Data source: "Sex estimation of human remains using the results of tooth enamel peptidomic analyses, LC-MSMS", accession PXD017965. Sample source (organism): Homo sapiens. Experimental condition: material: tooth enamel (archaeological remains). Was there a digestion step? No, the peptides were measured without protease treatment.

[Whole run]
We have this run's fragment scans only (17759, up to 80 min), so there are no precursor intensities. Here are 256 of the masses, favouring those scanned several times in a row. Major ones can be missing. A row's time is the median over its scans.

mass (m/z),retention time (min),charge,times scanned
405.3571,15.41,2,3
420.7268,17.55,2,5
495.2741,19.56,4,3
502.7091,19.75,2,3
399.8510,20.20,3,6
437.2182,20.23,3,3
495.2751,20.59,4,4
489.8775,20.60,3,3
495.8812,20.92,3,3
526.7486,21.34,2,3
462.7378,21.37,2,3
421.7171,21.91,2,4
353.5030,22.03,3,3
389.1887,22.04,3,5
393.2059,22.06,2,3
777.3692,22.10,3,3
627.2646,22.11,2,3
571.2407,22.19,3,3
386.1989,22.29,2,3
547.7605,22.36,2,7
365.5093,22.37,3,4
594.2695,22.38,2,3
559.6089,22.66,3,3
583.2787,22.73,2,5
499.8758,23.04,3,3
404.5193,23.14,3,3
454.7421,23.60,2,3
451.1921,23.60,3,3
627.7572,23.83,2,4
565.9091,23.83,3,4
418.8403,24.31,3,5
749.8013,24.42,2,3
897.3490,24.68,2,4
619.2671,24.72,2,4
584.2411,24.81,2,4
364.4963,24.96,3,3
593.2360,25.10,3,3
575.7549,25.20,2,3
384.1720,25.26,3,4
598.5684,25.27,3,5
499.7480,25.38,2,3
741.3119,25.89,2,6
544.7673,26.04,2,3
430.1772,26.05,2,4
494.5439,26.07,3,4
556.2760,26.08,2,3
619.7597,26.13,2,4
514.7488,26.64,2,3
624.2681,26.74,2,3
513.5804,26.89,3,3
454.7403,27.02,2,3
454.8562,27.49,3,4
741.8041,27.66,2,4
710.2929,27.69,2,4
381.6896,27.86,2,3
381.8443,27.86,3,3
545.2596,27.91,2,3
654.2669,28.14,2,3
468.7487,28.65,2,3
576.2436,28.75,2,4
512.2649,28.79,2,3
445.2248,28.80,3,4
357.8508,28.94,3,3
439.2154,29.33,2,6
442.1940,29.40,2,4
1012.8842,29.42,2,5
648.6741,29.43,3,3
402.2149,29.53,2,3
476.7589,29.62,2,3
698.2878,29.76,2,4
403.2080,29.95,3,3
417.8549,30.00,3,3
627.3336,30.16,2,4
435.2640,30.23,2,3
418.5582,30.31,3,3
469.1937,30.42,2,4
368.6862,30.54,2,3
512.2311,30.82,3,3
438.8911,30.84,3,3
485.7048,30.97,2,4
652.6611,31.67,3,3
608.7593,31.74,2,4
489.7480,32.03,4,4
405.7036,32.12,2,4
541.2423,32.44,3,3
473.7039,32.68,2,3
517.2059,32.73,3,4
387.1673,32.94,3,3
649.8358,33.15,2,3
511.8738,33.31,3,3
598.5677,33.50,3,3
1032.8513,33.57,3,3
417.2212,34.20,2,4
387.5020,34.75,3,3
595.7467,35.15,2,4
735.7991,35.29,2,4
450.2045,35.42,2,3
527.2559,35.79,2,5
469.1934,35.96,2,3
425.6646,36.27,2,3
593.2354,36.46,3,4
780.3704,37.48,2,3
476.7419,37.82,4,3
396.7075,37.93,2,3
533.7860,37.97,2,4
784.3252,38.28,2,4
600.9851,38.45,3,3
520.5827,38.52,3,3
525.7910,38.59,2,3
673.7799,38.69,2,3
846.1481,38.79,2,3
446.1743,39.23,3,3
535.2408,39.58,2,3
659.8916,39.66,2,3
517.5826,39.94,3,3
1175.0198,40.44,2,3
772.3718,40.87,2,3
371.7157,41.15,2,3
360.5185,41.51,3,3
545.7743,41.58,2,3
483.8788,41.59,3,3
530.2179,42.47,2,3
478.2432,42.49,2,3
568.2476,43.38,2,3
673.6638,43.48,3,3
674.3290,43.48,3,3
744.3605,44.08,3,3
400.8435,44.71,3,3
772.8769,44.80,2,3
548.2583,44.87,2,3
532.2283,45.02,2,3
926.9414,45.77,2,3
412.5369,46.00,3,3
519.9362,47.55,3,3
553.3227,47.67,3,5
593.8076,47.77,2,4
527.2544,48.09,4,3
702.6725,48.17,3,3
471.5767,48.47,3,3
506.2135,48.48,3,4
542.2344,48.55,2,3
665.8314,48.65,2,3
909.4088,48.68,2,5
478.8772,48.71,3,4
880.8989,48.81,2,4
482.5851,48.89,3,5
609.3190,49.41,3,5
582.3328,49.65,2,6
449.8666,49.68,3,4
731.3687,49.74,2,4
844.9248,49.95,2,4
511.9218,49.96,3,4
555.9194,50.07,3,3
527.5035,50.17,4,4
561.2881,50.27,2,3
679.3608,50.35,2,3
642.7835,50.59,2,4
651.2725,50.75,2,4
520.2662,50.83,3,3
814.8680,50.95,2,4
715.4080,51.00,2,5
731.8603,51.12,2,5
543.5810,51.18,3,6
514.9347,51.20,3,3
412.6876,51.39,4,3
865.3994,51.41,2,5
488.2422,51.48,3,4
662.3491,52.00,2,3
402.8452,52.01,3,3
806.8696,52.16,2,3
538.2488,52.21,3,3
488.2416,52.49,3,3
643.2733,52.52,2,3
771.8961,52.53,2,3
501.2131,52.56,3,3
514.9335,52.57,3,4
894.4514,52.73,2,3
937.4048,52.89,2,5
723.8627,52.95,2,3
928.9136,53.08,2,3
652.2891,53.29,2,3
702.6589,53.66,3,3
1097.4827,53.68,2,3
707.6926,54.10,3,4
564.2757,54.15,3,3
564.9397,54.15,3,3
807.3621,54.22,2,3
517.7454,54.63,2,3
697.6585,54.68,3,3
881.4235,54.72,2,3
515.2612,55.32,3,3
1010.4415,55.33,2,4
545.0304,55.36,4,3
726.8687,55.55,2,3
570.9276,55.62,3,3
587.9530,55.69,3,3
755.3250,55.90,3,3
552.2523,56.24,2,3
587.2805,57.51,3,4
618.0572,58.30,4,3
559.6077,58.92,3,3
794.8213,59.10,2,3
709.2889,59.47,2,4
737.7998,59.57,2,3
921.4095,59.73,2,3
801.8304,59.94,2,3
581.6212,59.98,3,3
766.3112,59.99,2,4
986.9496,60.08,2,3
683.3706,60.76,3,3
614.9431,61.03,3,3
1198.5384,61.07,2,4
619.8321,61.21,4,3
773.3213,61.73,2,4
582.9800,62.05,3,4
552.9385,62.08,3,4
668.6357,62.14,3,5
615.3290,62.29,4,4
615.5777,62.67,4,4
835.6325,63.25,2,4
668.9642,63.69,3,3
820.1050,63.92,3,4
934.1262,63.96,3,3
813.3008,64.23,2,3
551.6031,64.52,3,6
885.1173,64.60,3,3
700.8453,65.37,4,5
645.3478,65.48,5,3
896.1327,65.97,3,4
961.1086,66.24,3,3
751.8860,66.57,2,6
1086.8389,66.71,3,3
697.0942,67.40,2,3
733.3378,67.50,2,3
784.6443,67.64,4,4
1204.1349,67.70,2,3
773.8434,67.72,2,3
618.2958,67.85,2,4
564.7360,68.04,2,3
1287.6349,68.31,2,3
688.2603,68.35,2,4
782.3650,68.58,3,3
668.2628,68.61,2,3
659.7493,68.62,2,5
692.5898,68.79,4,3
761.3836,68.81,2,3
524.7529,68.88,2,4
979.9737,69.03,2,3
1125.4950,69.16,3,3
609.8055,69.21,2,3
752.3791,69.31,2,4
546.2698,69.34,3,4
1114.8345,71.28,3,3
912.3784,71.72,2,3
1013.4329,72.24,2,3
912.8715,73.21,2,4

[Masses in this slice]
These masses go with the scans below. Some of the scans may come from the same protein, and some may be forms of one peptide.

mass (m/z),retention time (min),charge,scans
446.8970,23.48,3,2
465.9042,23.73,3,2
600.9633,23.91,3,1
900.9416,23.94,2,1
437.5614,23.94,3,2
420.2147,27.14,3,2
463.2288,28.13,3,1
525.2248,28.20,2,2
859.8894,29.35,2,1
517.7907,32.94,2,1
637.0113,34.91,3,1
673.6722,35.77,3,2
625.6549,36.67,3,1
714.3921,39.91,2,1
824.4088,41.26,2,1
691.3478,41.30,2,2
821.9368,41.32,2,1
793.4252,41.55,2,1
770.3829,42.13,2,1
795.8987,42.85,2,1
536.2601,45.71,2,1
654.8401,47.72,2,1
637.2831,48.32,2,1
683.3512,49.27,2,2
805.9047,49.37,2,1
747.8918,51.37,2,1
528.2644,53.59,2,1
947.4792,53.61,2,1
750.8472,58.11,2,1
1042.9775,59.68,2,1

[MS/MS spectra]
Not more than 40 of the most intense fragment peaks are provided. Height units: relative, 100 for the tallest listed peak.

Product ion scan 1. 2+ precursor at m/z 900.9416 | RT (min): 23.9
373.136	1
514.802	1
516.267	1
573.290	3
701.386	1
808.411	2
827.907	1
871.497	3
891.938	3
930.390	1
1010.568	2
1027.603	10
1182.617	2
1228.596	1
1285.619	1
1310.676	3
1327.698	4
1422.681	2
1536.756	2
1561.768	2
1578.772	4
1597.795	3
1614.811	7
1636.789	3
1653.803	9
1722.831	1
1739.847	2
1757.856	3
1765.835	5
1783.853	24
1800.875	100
Rank 1: GETGEQGDRGIKGHRGF
P(correct): 0.99
Protein: Collagen alpha-1(I) chain (COL1A1, P02452)
Annotated peaks:
  1800.875 p
  1027.603 y9
  1614.811 y15
  1578.772 b15
  1327.698 y12
  1597.795 y15-NH3
  891.938 p-H2O++
  871.497 y8
  1310.676 y12-NH3
  573.290 y5
  1010.568 y9-NH3
  1422.681 b14
  1561.768 b15-NH3
  1182.617 y11-NH3
  701.386 y6
  1228.596 b12
  930.390 b9
  516.267 y4
  1285.619 b13

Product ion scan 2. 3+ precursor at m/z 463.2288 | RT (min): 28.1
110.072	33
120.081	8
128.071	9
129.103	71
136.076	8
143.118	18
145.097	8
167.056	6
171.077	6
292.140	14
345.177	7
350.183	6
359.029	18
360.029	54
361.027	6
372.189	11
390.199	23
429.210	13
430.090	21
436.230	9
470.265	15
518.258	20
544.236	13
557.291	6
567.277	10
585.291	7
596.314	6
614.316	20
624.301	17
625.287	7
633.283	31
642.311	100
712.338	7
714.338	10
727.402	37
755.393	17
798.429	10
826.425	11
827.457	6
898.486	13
Rank 1: HRGFSGLDGAKGDA
P(correct): 0.90
Protein: Collagen alpha-1(I) chain (COL1A1, P02452)
Annotated peaks:
  642.311 b6
  727.402 a7
  110.072 H immonium
  633.283 y7
  390.199 y4
  614.316 a6
  518.258 y6
  624.301 b6-H2O
  755.393 b7
  372.189 y4-H2O
  567.277 b5-H2O
  120.081 F immonium
  625.287 b6-NH3
  585.291 b5
  557.291 a5

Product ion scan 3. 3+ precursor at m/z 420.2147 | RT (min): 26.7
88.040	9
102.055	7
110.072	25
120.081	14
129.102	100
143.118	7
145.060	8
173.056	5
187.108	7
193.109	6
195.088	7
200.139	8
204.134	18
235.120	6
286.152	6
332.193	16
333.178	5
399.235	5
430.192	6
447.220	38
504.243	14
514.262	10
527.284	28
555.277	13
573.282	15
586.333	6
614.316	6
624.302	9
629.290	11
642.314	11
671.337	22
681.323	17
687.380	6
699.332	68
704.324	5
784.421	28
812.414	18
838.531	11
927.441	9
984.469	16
Rank 1: GHRGFSGLDGAKG
P(correct): 0.99
Protein: Collagen alpha-1(I) chain (COL1A1, P02452)
Annotated peaks:
  699.332 b7
  447.220 y5
  527.284 a5
  784.421 a8
  110.072 H immonium
  671.337 a7
  204.134 y2
  812.414 b8
  681.323 b7-H2O
  332.193 y4
  984.469 b10
  120.081 F immonium
  555.277 b5
  642.314 b6
  927.441 b9
  88.040 D immonium
  624.302 b6-H2O
  145.060 internal SG
  200.139 internal AK
  195.088 b2
  187.108 y2-NH3
  430.192 y5-NH3
  614.316 a6
  333.178 b3-H2O
  173.056 internal DG

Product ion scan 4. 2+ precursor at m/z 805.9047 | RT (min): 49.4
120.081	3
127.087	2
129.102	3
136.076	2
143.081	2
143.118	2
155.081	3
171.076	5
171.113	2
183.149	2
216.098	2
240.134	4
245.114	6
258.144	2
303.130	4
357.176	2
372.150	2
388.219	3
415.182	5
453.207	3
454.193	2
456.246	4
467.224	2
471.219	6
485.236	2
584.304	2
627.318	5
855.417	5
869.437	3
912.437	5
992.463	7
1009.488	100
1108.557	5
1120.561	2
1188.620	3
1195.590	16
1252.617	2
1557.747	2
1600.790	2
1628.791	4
Rank 1: STGGISVPGPMGPSGPRG
P(correct): 0.90
Protein: Collagen alpha-1(I) chain (COL1A1, P02452)
Annotated peaks:
  1009.488 y11
  1195.590 y13
  992.463 y11-NH3
  1108.557 y12
  627.318 y7
  171.076 b2-H2O
  912.437 y10
  855.417 y9
  240.134 internal GIS-H2O
  303.130 b4
  155.081 internal PG
  258.144 internal GIS
  584.304 b7-H2O
  143.118 internal GI-CO
  216.098 internal TGG
  171.113 internal GI
  127.087 internal PG-CO
  485.236 b6-H2O

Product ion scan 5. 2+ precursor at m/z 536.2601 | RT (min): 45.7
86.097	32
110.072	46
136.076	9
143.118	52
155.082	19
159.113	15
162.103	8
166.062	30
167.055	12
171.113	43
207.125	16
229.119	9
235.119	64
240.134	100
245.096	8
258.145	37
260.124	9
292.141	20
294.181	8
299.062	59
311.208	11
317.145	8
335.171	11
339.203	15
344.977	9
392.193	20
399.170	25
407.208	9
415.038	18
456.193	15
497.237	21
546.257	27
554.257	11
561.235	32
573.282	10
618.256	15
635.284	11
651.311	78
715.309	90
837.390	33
Rank 1: GISVPGPM(ox)GPSG
P(correct): 0.99
Protein: Collagen alpha-1(I) chain (COL1A1, P02452)
Annotated peaks:
  240.134 b3-H2O
  715.309 y8
  651.311 y8-CH4SO
  143.118 a2
  171.113 b2
  258.145 b3
  86.097 L/I immonium
  561.235 y6
  399.170 internal PGPM(ox)
  497.237 y6-CH4SO
  155.082 internal PG
  618.256 y7
  339.203 b4-H2O
  456.193 internal PGPM(ox)G
  554.257 y7-CH4SO
  260.124 y3
  317.145 y4
  245.096 internal PM(ox)

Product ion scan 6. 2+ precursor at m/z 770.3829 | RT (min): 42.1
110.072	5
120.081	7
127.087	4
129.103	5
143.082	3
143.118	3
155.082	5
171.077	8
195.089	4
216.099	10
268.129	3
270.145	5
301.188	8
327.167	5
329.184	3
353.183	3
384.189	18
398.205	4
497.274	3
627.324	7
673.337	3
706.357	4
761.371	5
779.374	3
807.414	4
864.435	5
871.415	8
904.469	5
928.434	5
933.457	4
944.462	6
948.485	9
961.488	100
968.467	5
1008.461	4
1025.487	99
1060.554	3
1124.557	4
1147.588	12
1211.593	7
Rank 1: TGGISVPGPM(ox)GPSGPRG
P(correct): 0.99
Protein: Collagen alpha-1(I) chain (COL1A1, P02452)
Annotated peaks:
  961.488 y11-CH4SO
  1025.487 y11
  1147.588 y13-CH4SO
  216.099 b3
  301.188 a4
  871.415 y9
  627.324 y7
  864.435 y10-CH4SO
  928.434 y10
  398.205 b5-H2O
  1008.461 y11-NH3
  807.414 y9-CH4SO
  1124.557 y12
  497.274 b6-H2O
  1060.554 y12-CH4SO
  329.184 b4

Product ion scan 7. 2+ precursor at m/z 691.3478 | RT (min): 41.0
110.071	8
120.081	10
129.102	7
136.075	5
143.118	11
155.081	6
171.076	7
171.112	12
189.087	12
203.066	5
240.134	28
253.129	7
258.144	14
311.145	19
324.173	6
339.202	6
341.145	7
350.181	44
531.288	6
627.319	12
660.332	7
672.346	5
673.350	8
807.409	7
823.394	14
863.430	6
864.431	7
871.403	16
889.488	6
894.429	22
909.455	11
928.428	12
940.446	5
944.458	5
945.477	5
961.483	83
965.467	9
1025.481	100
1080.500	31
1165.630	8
Relative to scan 6, this peptide measures about 158.07 Da lighter. Recurring here: scan 6's y7, y9, y10 and y11. Moved by the same mass: that scan's b4 to 171.112 (b2 here).
Rank 1: GISVPGPM(ox)GPSGPRG
P(correct): 0.99
Protein: Collagen alpha-1(I) chain (COL1A1, P02452)
Annotated peaks:
  1025.481 y11
  961.483 y11-CH4SO
  240.134 b3-H2O
  871.403 y9
  258.144 b3
  928.428 y10
  171.112 b2
  627.319 y7
  143.118 a2
  909.455 b10
  807.409 y9-CH4SO
  864.431 y10-CH4SO
  339.202 b4-H2O

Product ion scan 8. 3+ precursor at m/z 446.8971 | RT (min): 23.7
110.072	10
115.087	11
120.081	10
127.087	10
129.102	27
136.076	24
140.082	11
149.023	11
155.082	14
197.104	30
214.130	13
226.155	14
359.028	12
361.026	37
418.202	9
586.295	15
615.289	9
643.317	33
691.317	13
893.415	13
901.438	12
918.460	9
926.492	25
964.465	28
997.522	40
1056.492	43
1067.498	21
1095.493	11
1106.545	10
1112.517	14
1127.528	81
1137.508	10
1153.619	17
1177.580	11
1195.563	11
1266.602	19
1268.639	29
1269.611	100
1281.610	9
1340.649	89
Rank 1: ADGVAGPKGPAGERG
P(correct): 0.60
Protein: Collagen alpha-1(I) chain (COL1A1, P02452), if the peptide is right
Annotated peaks:
  643.317 y7
  586.295 y6
  214.130 y2-H2O
  418.202 y4

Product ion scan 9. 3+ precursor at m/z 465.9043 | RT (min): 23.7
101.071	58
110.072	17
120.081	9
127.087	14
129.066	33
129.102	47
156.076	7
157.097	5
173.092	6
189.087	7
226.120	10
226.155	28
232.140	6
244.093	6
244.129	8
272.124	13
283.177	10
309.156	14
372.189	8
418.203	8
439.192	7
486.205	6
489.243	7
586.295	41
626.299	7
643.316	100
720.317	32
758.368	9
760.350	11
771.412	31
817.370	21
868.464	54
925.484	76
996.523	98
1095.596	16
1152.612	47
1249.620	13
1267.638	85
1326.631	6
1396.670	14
Rank 1: GADGVAGPKGPAGERG
P(correct): 0.99
Protein: Collagen alpha-1(I) chain (COL1A1, P02452)
Annotated peaks:
  643.316 y7
  996.523 y11
  1267.638 y14
  925.484 y10
  101.071 a2
  868.464 y9
  129.102 internal GV-CO
  1152.612 y13
  586.295 y6
  129.066 b2
  771.412 y8
  226.155 internal PK
  1095.596 y12
  272.124 internal DGV
  1249.620 y14-H2O
  283.177 internal GPK
  226.120 internal AGP
  418.203 y4
  489.243 y5
  244.093 b3
  232.140 y2
  157.097 internal GV

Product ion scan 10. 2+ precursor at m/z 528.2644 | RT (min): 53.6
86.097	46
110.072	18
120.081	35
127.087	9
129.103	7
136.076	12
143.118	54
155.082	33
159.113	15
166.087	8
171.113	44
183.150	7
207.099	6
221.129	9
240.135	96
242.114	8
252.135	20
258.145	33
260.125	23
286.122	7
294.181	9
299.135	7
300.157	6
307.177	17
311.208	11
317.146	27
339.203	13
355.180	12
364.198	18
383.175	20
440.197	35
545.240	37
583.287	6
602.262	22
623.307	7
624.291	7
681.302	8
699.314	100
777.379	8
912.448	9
Relative to scan 5, the neutral mass is about 15.99 Da lighter. The peaks in common include that scan's b2, b3, y3 and y4. Moved by the same mass: scan 5's y6 to 545.240, y7 to 602.262, y8 to 699.314.
Rank 1: GISVPGPMGPSG
P(correct): 0.99
Protein: Collagen alpha-1(I) chain (COL1A1, P02452)
Annotated peaks:
  699.314 y8
  240.135 b3-H2O
  143.118 a2
  86.097 L/I immonium
  171.113 b2
  545.240 y6
  440.197 internal PGPMG
  258.145 b3
  155.082 internal PG
  317.146 y4
  260.125 y3
  602.262 y7
  383.175 internal PGPM
  252.135 internal PGP
  339.203 b4-H2O
  127.087 internal PG-CO
  681.302 y8-H2O
  242.114 y3-H2O
  299.135 y4-H2O
  286.122 internal GPM

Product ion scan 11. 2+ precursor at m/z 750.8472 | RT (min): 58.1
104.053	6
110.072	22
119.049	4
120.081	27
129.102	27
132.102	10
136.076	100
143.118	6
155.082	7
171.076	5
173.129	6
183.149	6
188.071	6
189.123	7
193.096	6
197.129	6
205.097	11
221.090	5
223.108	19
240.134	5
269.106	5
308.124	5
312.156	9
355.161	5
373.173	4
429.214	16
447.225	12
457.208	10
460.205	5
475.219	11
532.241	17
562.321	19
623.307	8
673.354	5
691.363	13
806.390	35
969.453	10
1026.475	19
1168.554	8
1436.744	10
Rank 1: (pyro)-QLSYGYDEKSTGGI
P(correct): 0.99
Protein: Collagen alpha-1(I) chain (COL1A1, P02452)
Annotated peaks:
  136.076 Y immonium
  806.390 y8
  1026.475 y10
  562.321 y6
  532.241 b5
  691.363 y7
  447.225 a4
  475.219 b4
  132.102 y1
  457.208 b4-H2O
  969.453 y9
  312.156 b3
  189.123 y2
  193.096 internal YG-CO
  197.129 a2
  355.161 internal DEK-H2O
  221.090 internal YG
  673.354 y7-H2O
  460.205 internal DEKS
  308.124 internal SYG
  373.173 internal DEK

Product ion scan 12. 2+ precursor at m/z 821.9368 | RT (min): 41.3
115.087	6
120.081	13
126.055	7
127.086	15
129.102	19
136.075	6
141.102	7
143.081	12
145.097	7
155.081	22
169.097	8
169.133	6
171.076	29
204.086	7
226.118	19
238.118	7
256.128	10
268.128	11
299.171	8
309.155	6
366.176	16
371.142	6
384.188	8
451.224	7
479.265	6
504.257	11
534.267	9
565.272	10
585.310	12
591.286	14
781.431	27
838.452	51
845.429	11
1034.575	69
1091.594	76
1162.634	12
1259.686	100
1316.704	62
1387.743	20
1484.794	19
Rank 1: TGPAGPAGPVGPVGARGPAG
P(correct): 0.99
Protein: Collagen alpha-1(I) chain (COL1A1, P02452)
Annotated peaks:
  1259.686 y15
  1091.594 y13
  1034.575 y12
  1316.704 y16
  838.452 y10
  781.431 y9
  155.081 internal GP
  1387.743 y17
  226.118 y3-H2O
  1484.794 y18
  366.176 b5-H2O
  127.086 internal GP-CO
  591.286 b8-H2O
  585.310 y7
  1162.634 y14
  256.128 b3
  534.267 b7-H2O
  169.097 internal PA
  384.188 b5
  141.102 internal PA-CO
  238.118 b3-H2O
  309.155 b4-H2O
  479.265 internal PAGPVG

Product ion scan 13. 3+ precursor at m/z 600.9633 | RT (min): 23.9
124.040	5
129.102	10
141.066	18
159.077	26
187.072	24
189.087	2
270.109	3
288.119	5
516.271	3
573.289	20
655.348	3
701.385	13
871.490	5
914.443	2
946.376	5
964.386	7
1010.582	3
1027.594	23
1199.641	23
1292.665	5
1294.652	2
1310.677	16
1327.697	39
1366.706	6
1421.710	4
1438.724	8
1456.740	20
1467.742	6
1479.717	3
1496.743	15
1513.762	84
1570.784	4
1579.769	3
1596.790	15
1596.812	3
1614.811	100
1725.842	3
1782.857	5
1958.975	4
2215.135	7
Same neutral mass as scan 1, in a different charge state and at about the same time. Recurring here: scan 1's y4, y5, y6, y8, y9, y12 and y15.
Rank 1: GETGEQGDRGIKGHRGF
P(correct): 0.99
Protein: Collagen alpha-1(I) chain (COL1A1, P02452)
Annotated peaks:
  1614.811 y15
  1513.762 y14
  1327.697 y12
  159.077 a2
  187.072 b2
  1199.641 y11
  1027.594 y9
  1456.740 y13
  573.289 y5
  1310.677 y12-NH3
  1496.743 y14-NH3
  1596.790 y15-H2O
  701.385 y6
  1438.724 y13-H2O
  288.119 b3
  871.490 y8
  1725.842 y16-H2O
  516.271 y4
  270.109 b3-H2O
  655.348 y12-H2O++

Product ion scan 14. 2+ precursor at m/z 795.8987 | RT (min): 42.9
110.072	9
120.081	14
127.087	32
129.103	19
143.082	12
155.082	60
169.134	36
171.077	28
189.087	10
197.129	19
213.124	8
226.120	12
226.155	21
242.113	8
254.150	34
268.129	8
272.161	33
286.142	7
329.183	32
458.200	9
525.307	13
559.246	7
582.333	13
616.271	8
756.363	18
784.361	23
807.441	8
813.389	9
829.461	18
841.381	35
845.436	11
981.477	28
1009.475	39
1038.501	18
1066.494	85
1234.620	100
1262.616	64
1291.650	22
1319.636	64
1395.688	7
Rank 1: DRGETGPAGPAGPVGPVG
P(correct): 0.99
Protein: Collagen alpha-1(I) chain (COL1A1, P02452)
Annotated peaks:
  1234.620 a14
  1066.494 b12
  1319.636 b15
  1262.616 b14
  155.082 internal GP
  1009.475 b11
  169.134 internal PV-CO
  841.381 b9
  254.150 y3-H2O
  272.161 y3
  127.087 internal GP-CO
  329.183 y4
  981.477 a11
  784.361 b8
  1291.650 a15
  197.129 internal PV
  1038.501 a12
  756.363 a8
  525.307 y6
  226.120 internal GPA
  813.389 a9
  458.200 b4
  616.271 b6
  807.441 y10
  559.246 b5

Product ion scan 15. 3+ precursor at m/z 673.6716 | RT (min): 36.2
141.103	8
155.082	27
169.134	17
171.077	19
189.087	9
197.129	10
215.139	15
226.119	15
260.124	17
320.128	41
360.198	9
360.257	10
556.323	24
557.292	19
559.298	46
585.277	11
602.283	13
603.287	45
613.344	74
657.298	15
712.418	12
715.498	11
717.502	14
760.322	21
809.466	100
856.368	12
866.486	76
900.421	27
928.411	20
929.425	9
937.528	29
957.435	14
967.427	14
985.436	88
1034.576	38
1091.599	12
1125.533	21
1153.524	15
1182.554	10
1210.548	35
Rank 1: SGDRGETGPAGPAGPVGPVGARG
P(correct): 0.90
Protein: Collagen alpha-1(I) chain (COL1A1, P02452)
Annotated peaks:
  809.466 y9
  985.436 b11
  866.486 y10
  613.344 y7
  1034.576 y12
  1210.548 b14
  937.528 y11
  900.421 a10
  155.082 internal GP
  556.323 y6
  760.322 b8
  1125.533 a13
  928.411 b10
  169.134 internal PV-CO
  1153.524 b13
  226.119 internal GPA
  967.427 b11-H2O
  957.435 a11
  1091.599 y13
  712.418 y8
  197.129 internal PV
  1182.554 a14
  360.198 y4

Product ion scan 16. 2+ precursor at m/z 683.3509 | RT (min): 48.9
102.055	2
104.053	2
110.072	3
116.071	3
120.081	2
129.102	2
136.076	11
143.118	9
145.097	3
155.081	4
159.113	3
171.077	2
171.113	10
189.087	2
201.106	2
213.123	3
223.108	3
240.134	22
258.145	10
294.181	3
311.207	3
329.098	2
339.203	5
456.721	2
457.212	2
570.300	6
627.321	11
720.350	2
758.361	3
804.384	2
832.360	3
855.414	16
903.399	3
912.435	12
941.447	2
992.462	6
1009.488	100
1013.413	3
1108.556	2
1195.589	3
Against scan 7, the neutral mass is about 15.99 Da lighter. Recurring here: that scan's b2, b3 and y7. Moved by the same mass: scan 7's y9 to 855.414, y10 to 912.435, y11 to 1009.488.
Rank 1: GISVPGPMGPSGPRG
P(correct): 0.99
Protein: Collagen alpha-1(I) chain (COL1A1, P02452)
Annotated peaks:
  1009.488 y11
  240.134 b3-H2O
  855.414 y9
  912.435 y10
  627.321 y7
  258.145 b3
  171.113 b2
  143.118 a2
  992.462 y11-NH3
  570.300 y6
  339.203 b4-H2O
  155.081 internal PG
  758.361 y8
  1195.589 y13
  104.053 M immonium
  1108.556 y12
  456.721 y10++

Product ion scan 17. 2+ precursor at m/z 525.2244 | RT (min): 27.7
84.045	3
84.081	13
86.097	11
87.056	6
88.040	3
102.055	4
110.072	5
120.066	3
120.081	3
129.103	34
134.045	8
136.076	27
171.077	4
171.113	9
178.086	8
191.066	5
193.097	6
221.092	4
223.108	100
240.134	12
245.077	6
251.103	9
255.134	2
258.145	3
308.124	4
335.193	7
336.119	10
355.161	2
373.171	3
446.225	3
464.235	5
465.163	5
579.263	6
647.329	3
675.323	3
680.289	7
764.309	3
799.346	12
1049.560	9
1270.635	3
Rank 1: SYGYDEKST
P(correct): 0.98
Protein: Collagen alpha-1(I) chain (COL1A1, P02452)
Annotated peaks:
  223.108 a2
  136.076 Y immonium
  84.081 K-NH3 immonium
  240.134 internal EK-H2O
  799.346 y7
  336.119 internal GYD
  251.103 b2
  335.193 y3
  193.097 internal YG-CO
  245.077 internal DE
  579.263 y5
  465.163 internal GYDE
  464.235 y4
  308.124 b3
  221.092 internal YG
  102.055 y1-H2O
  84.045 E-H2O immonium
  120.066 y1
  446.225 y4-H2O
  373.171 internal DEK
  88.040 D immonium
  258.145 internal EK
  355.161 internal DEK-H2O

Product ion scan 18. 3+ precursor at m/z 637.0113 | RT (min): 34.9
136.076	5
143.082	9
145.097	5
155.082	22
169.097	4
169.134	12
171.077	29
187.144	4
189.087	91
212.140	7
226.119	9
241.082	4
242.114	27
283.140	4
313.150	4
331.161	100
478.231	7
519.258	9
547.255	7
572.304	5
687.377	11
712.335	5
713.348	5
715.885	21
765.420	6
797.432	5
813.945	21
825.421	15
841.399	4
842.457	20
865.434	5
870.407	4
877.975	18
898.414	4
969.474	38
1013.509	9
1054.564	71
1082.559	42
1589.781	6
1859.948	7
Rank 1: GPAGPVGPVGARGPAGPQGPRG
P(correct): 0.90
Protein: Collagen alpha-1(I) chain (COL1A1, P02452)
Annotated peaks:
  155.082 b2
  715.885 y16++
  813.945 y18++
  842.457 y19++
  877.975 y20++
  687.377 y15++
  226.119 b3
  765.420 y17++
  283.140 b4

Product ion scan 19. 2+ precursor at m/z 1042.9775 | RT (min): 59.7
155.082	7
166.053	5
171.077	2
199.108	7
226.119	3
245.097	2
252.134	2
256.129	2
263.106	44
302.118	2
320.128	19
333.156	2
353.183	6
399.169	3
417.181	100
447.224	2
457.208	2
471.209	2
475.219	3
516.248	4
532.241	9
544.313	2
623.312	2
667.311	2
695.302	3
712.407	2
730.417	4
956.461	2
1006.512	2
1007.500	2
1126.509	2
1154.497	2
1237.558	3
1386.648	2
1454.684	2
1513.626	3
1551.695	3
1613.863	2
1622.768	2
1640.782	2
Rank 1: (pyro)-QLSYGYDEKSTGGISVPGPM(ox)
P(correct): 0.90
Protein: Collagen alpha-1(I) chain (COL1A1, P02452)
Annotated peaks:
  417.181 y4
  263.106 y2
  320.128 y3
  532.241 b5
  199.108 y2-CH4SO
  155.082 internal PG
  353.183 y4-CH4SO
  166.053 y1
  516.248 y5
  695.302 b6
  475.219 b4
  1551.695 b15-H2O
  399.169 y4-H2O
  1154.497 b10
  457.208 b4-H2O
  447.224 a4
  256.129 y3-CH4SO
  245.097 y2-H2O
  302.118 y3-H2O
  1126.509 a10
  667.311 a6
  252.134 internal PGP

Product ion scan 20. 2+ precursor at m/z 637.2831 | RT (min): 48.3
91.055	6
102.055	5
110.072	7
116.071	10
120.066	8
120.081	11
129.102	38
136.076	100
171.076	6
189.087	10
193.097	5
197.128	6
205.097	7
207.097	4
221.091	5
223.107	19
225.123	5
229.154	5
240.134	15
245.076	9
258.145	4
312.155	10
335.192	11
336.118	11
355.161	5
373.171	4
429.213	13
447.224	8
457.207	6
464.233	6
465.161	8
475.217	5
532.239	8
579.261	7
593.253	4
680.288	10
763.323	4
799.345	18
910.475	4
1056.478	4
Relative to scan 11, this peptide measures about 227.13 Da lighter. Recurring here: scan 11's b3, b4 and b5. Shifted by that mass: scan 11's y6 to 335.192 (y3 here), y7 to 464.233 (y4 here), y8 to 579.261 (y5 here), y10 to 799.345 (y7 here).
Rank 1: (pyro)-QLSYGYDEKST
P(correct): 0.99
Protein: Collagen alpha-1(I) chain (COL1A1, P02452)
Annotated peaks:
  136.076 Y immonium
  799.345 y7
  240.134 internal EK-H2O
  335.192 y3
  336.118 internal GYD
  189.087 y2-H2O
  312.155 b3
  245.076 internal DE
  465.161 internal GYDE
  120.066 y1
  447.224 a4
  532.239 b5
  579.261 y5
  457.207 b4-H2O
  464.233 y4
  197.128 a2
  475.217 b4
  193.097 internal YG-CO
  102.055 y1-H2O
  221.091 internal YG
  225.123 b2
  355.161 internal DEK-H2O
  258.145 internal EK
  373.171 internal DEK
  207.097 y2

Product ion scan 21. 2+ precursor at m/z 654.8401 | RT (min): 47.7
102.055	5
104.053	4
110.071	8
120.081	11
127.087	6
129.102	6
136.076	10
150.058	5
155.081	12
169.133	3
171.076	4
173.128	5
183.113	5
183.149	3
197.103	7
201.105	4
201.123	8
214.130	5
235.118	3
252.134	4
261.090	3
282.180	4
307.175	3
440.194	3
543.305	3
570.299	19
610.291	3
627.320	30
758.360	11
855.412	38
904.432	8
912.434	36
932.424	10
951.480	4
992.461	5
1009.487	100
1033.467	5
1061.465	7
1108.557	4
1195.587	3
Relative to scan 16, this peptide measures about 57.02 Da lighter. Recurring here: that scan's y6, y7, y8, y9, y10, y11, y12 and y13. Moved by the same mass: scan 16's b3 to 201.123 (b2 here).
Rank 1: ISVPGPMGPSGPRG
P(correct): 0.99
Protein: Collagen alpha-1(I) chain (COL1A1, P02452)
Annotated peaks:
  1009.487 y11
  855.412 y9
  912.434 y10
  627.320 y7
  570.299 y6
  155.081 internal PG
  758.360 y8
  201.123 b2
  127.087 internal PG-CO
  992.461 y11-NH3
  183.113 b2-H2O
  173.128 a2
  214.130 y2-H2O
  282.180 b3-H2O
  1108.557 y12
  252.134 internal PGP
  104.053 M immonium
  440.194 internal PGPMG
  1195.587 y13
  610.291 y7-NH3

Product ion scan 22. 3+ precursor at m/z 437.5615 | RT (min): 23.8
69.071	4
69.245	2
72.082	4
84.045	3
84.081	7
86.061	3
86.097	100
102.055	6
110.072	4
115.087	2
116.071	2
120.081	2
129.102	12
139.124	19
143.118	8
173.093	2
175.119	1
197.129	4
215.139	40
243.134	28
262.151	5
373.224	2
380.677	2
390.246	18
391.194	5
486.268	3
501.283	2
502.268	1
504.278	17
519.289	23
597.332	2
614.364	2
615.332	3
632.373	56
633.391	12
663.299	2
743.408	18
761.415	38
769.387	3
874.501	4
Rank 1: no confident match

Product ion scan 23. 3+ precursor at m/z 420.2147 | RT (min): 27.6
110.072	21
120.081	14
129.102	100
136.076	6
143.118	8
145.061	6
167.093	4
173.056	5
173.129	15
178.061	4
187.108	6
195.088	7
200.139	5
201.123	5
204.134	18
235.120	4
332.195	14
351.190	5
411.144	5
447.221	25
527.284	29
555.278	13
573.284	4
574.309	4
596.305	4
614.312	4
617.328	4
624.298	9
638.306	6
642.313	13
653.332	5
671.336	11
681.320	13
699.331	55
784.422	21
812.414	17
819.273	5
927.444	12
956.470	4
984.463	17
Same precursor as scan 3. The peaks in common include scan 3's b6, b7, b8, b9, b10, y2, y4 and y5.
Rank 1: GHRGFSGLDGAKG
P(correct): 0.99
Protein: Collagen alpha-1(I) chain (COL1A1, P02452)
Annotated peaks:
  699.331 b7
  527.284 a5
  447.221 y5
  784.422 a8
  110.072 H immonium
  204.134 y2
  812.414 b8
  984.463 b10
  332.195 y4
  120.081 F immonium
  555.278 b5
  681.320 b7-H2O
  642.313 b6
  927.444 b9
  671.336 a7
  624.298 b6-H2O
  195.088 b2
  187.108 y2-NH3
  145.061 internal SG
  200.139 internal AK
  351.190 b3
  173.056 internal DG
  617.328 y7
  956.470 a10
  614.312 a6
  167.093 a2

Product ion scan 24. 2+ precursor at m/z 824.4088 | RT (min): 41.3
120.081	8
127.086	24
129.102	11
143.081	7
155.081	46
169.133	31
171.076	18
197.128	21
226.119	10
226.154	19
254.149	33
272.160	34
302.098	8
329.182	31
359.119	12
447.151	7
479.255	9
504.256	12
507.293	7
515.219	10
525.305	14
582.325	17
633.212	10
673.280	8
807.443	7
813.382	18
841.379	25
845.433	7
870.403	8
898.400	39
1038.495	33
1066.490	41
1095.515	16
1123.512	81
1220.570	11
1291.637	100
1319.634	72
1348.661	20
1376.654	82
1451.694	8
Against scan 14, this peptide measures about 57.02 Da heavier. Shared peaks include scan 14's y3, y4, y6 and y10. Shifted by that mass: scan 14's b4 to 515.219 (b5 here), b8 to 841.379 (b9 here), b9 to 898.400 (b10 here), b11 to 1066.490 (b12 here), b12 to 1123.512 (b13 here).
Rank 1: GDRGETGPAGPAGPVGPVG
P(correct): 0.99
Protein: Collagen alpha-1(I) chain (COL1A1, P02452)
Annotated peaks:
  1291.637 a15
  1376.654 b16
  1123.512 b13
  1319.634 b15
  155.081 internal GP
  1066.490 b12
  898.400 b10
  272.160 y3
  254.149 y3-H2O
  1038.495 a12
  329.182 y4
  169.133 internal PV-CO
  841.379 b9
  127.086 internal GP-CO
  197.128 internal PV
  1348.661 a16
  813.382 a9
  582.325 y7
  1095.515 a13
  525.305 y6
  1220.570 b14
  515.219 b5
  226.119 internal GPA
  870.403 a10
  807.443 y10

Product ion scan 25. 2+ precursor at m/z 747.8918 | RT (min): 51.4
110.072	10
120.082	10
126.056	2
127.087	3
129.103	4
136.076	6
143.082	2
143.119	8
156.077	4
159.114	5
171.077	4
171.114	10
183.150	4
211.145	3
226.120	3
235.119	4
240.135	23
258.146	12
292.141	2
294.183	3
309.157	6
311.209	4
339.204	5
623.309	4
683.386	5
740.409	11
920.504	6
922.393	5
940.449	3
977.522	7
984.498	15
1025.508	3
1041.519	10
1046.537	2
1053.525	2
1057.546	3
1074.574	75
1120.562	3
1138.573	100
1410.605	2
Compared with scan 7, this peptide measures about 113.09 Da heavier. Shared peaks include that scan's b2 and b3. Moved by the same mass: that scan's y7 to 740.409 (y8 here), y9 to 984.498 (y10 here), y10 to 1041.519 (y11 here), y11 to 1138.573 (y12 here).
Rank 1: GISVPGPM(ox)GPSGPRGL
P(correct): 0.90
Protein: Collagen alpha-1(I) chain (COL1A1, P02452)
Annotated peaks:
  1138.573 y12
  1074.574 y12-CH4SO
  240.135 b3-H2O
  984.498 y10
  258.146 b3
  740.409 y8
  171.114 b2
  1041.519 y11
  143.119 a2
  977.522 y11-CH4SO
  920.504 y10-CH4SO
  339.204 b4-H2O
  683.386 y7
  1120.562 y12-H2O

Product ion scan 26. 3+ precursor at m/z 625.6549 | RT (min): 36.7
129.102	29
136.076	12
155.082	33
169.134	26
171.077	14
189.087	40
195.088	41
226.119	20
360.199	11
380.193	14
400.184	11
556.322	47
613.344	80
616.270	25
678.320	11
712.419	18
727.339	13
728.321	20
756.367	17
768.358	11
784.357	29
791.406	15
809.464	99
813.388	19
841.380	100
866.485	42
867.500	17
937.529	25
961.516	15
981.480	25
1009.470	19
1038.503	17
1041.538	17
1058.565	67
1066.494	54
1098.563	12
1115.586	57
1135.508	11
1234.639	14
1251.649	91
Relative to scan 15, this peptide measures about 144.05 Da lighter. The peaks in common include scan 15's y4, y6, y7, y9, y10 and y11. Moved by the same mass: that scan's b8 to 616.270 (b6 here), b10 to 784.357 (b8 here), b11 to 841.380 (b9 here), b13 to 1009.470 (b11 here), b14 to 1066.494 (b12 here).
Rank 1: DRGETGPAGPAGPVGPVGARG
P(correct): 0.99
Protein: Collagen alpha-1(I) chain (COL1A1, P02452)
Annotated peaks:
  841.380 b9
  809.464 y9
  613.344 y7
  1066.494 b12
  556.322 y6
  866.485 y10
  155.082 internal GP
  784.357 b8
  616.270 b6
  981.480 a11
  937.529 y11
  226.119 internal GPA
  1009.470 b11
  813.388 a9
  756.367 a8
  1038.503 a12
  360.199 y4

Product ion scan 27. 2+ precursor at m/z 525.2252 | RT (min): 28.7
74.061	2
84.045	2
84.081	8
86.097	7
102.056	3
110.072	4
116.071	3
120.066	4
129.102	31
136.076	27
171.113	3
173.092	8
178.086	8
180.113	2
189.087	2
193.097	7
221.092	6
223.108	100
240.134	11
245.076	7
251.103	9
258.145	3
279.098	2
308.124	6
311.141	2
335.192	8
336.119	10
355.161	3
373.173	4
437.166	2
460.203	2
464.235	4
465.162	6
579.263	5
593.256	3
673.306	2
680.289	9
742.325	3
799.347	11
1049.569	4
Same precursor as scan 17. The peaks in common include that scan's b2, b3, y1, y3, y4, y5 and y7.
Rank 1: SYGYDEKST
P(correct): 0.98
Protein: Collagen alpha-1(I) chain (COL1A1, P02452)
Annotated peaks:
  223.108 a2
  136.076 Y immonium
  799.347 y7
  240.134 internal EK-H2O
  336.119 internal GYD
  251.103 b2
  84.081 K-NH3 immonium
  335.192 y3
  193.097 internal YG-CO
  245.076 internal DE
  221.092 internal YG
  465.162 internal GYDE
  308.124 b3
  579.263 y5
  464.235 y4
  120.066 y1
  373.173 internal DEK
  355.161 internal DEK-H2O
  742.325 y6
  258.145 internal EK
  102.056 y1-H2O
  189.087 y2-H2O
  84.045 E-H2O immonium
  460.203 internal DEKS
  279.098 internal YD
  74.061 T immonium

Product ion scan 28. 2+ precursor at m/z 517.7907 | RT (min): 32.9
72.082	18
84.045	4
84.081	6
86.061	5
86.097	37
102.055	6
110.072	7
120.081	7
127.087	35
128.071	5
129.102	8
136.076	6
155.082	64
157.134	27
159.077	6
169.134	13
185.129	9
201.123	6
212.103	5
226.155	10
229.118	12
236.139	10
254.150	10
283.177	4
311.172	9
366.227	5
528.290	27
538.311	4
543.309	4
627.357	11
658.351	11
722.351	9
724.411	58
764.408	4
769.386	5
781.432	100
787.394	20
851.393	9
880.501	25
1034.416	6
Rank 1: GPVGPVGARGPA
P(correct): 0.80
Close rivals: GPVGPAGAVGPR, 0.05
Another sequence also explains some of the peaks.
Protein: Collagen alpha-1(I) chain (COL1A1, P02452), if the peptide is right
Annotated peaks under the best match:
  781.432 y9
  155.082 b2
  724.411 y8
  127.087 a2
  528.290 y6
  880.501 y10
  72.082 V immonium
  627.357 y7
  236.139 b3-H2O
  226.155 a3
  254.150 b3
  311.172 b4
  283.177 a4
  764.408 y9-NH3
  538.311 internal PVGARG

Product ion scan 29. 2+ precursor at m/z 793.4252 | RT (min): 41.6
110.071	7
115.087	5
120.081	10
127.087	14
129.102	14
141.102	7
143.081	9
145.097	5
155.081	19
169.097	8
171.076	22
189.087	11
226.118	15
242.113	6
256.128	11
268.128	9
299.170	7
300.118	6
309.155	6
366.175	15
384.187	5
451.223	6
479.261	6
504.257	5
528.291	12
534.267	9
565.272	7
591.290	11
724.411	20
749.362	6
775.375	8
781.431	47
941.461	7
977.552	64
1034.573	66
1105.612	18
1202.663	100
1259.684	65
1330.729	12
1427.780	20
Compared with scan 12, the neutral mass is about 57.02 Da lighter. Recurring here: that scan's b3 and b5. Shifted by that mass: that scan's y7 to 528.291 (y6 here), y9 to 724.411 (y8 here), y10 to 781.431 (y9 here), y12 to 977.552 (y11 here), y13 to 1034.573 (y12 here).
Rank 1: TGPAGPAGPVGPVGARGPA
P(correct): 0.99
Protein: Collagen alpha-1(I) chain (COL1A1, P02452)
Annotated peaks:
  1202.663 y14
  1034.573 y12
  1259.684 y15
  977.552 y11
  781.431 y9
  1427.780 y17
  724.411 y8
  155.081 internal GP
  1105.612 y13
  226.118 y3-H2O
  366.175 b5-H2O
  127.087 internal GP-CO
  1330.729 y16
  528.291 y6
  256.128 b3
  591.290 b8-H2O
  534.267 b7-H2O
  169.097 y2-H2O
  309.155 b4-H2O
  479.261 internal PAGPVG
  384.187 b5

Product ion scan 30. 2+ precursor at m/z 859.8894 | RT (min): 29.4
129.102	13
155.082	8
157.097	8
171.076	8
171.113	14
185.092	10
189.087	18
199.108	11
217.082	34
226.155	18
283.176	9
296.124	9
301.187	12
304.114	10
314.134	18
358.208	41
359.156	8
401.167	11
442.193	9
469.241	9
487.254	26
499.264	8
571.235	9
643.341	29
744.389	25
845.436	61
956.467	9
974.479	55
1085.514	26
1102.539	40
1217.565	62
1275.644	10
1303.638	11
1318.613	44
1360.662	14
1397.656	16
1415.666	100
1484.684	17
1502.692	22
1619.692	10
Rank 1: SESPTDQETTGVEGPKG
P(correct): 0.99
Protein: Collagen alpha-1(I) chain (COL1A1, P02452)
Annotated peaks:
  1415.666 y14
  1217.565 y12
  845.436 y9
  974.479 y10
  1318.613 y13
  358.208 y4
  1102.539 y11
  217.082 b2
  643.341 y7
  1085.514 y11-NH3
  487.254 y5
  744.389 y8
  1502.692 y15
  314.134 internal ESP
  189.087 a2
  226.155 internal PK
  1484.684 y15-H2O
  1397.656 y14-H2O
  171.113 internal PT-CO
  129.102 internal GV-CO
  301.187 y3
  401.167 b4
  199.108 internal PT
  185.092 internal SP
  304.114 b3
  296.124 internal ESP-H2O
  283.176 y3-H2O
  442.193 internal PTDQ
  956.467 y10-H2O
  469.241 y5-H2O
  571.235 internal PTDQE
  157.097 internal GV
  155.082 internal GP
  359.156 internal QET

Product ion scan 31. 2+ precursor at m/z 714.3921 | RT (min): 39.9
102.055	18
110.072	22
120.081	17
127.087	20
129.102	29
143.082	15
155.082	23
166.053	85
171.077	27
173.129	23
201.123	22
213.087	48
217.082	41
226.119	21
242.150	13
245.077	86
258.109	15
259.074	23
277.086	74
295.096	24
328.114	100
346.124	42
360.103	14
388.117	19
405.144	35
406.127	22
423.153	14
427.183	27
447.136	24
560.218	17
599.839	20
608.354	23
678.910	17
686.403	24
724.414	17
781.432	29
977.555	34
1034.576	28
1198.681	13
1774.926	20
Relative to scan 29, this peptide measures about 158.07 Da lighter. Shared peaks include scan 29's y8, y9, y11 and y12. Shifted by that mass: scan 29's b5 to 226.119 (b3 here).
Rank 1: PAGPAGPVGPVGARGPA
P(correct): 0.90
Protein: Collagen alpha-1(I) chain (COL1A1, P02452)
Annotated peaks:
  977.555 y11
  781.432 y9
  1034.576 y12
  226.119 b3
  724.414 y8

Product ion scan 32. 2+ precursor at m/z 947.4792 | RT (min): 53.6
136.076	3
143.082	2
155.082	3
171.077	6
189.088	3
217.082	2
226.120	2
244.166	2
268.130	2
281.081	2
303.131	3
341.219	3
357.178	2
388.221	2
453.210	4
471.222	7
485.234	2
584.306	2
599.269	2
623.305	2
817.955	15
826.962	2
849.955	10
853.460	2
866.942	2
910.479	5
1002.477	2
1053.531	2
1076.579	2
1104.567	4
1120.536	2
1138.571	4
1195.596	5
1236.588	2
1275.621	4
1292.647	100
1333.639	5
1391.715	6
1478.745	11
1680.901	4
Against scan 4, this peptide measures about 283.15 Da heavier. Recurring here: that scan's b4. Shifted by that mass: scan 4's y7 to 910.479 (y10 here), y10 to 1195.596 (y13 here), y11 to 1292.647 (y14 here), y12 to 1391.715 (y15 here), y13 to 1478.745 (y16 here).
Rank 1: STGGISVPGPMGPSGPRGLP(ox)G
P(correct): 0.55
Close rivals: STGGISVPGPM(ox)GPSGPRGLPG, 0.15; STGGISVPGPMGPSGP(ox)RGLPG, 0.05; STGGISVPGPMGP(ox)SGPRGLPG, 0.05
The site of the modification is ambiguous.
Protein: Collagen alpha-1(I) chain (COL1A1, P02452)
Annotated peaks under the best match:
  1292.647 y14
  1478.745 y16
  171.077 b2-H2O
  1391.715 y15
  1195.596 y13
  910.479 y10
  1275.621 y14-NH3
  1138.571 b13
  303.131 b4
  155.082 internal PG
  189.088 b2
  853.460 y9
  584.306 b7-H2O
  485.234 b6-H2O

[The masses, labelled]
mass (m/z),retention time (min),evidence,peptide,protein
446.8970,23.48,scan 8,ADGVAGPKGPAGERG (uncertain),"COL1A1, if the peptide is right"
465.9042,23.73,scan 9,GADGVAGPKGPAGERG,COL1A1
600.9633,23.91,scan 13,GETGEQGDRGIKGHRGF,COL1A1
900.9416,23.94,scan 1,GETGEQGDRGIKGHRGF,COL1A1
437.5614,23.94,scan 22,unknown,-
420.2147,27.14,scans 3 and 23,GHRGFSGLDGAKG,COL1A1
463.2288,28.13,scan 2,HRGFSGLDGAKGDA,COL1A1
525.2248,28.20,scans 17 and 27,SYGYDEKST,COL1A1
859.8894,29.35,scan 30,SESPTDQETTGVEGPKG,COL1A1
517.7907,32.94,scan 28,GPVGPVGARGPA (uncertain),"COL1A1, if the peptide is right"
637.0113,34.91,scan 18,GPAGPVGPVGARGPAGPQGPRG,COL1A1
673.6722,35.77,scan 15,SGDRGETGPAGPAGPVGPVGARG,COL1A1
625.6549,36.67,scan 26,DRGETGPAGPAGPVGPVGARG,COL1A1
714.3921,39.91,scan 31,PAGPAGPVGPVGARGPA,COL1A1
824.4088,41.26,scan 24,GDRGETGPAGPAGPVGPVG,COL1A1
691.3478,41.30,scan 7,GISVPGPM(ox)GPSGPRG,COL1A1
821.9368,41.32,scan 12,TGPAGPAGPVGPVGARGPAG,COL1A1
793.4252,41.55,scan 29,TGPAGPAGPVGPVGARGPA,COL1A1
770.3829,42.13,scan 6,TGGISVPGPM(ox)GPSGPRG,COL1A1
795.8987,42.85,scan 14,DRGETGPAGPAGPVGPVG,COL1A1
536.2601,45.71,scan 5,GISVPGPM(ox)GPSG,COL1A1
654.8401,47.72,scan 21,ISVPGPMGPSGPRG,COL1A1
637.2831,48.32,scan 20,(pyro)-QLSYGYDEKST,COL1A1
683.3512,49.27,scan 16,GISVPGPMGPSGPRG,COL1A1
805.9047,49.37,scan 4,STGGISVPGPMGPSGPRG,COL1A1
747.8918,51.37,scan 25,GISVPGPM(ox)GPSGPRGL,COL1A1
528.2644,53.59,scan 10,GISVPGPMGPSG,COL1A1
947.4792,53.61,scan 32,STGGISVPGPMGPSGPRGLP(ox)G (site uncertain),COL1A1
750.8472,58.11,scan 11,(pyro)-QLSYGYDEKSTGGI,COL1A1
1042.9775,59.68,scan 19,(pyro)-QLSYGYDEKSTGGISVPGPM(ox),COL1A1

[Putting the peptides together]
- Scans 1, 2, 3, 4, 5, 6, 7, 9, 10, 11, 12, 13, 14, 15, 16, 17, 18, 19, 20, 21, 23, 24, 25, 26, 27, 29, 30, 31 and 32: 24 peptides of Collagen alpha-1(I) chain (COL1A1, P02452). These scans cover residues 99-115, 162-191, 266-280, 497-512, 1063-1094 and 1097-1113 of its 1464 residues. Scans 8 and 28 may belong here too.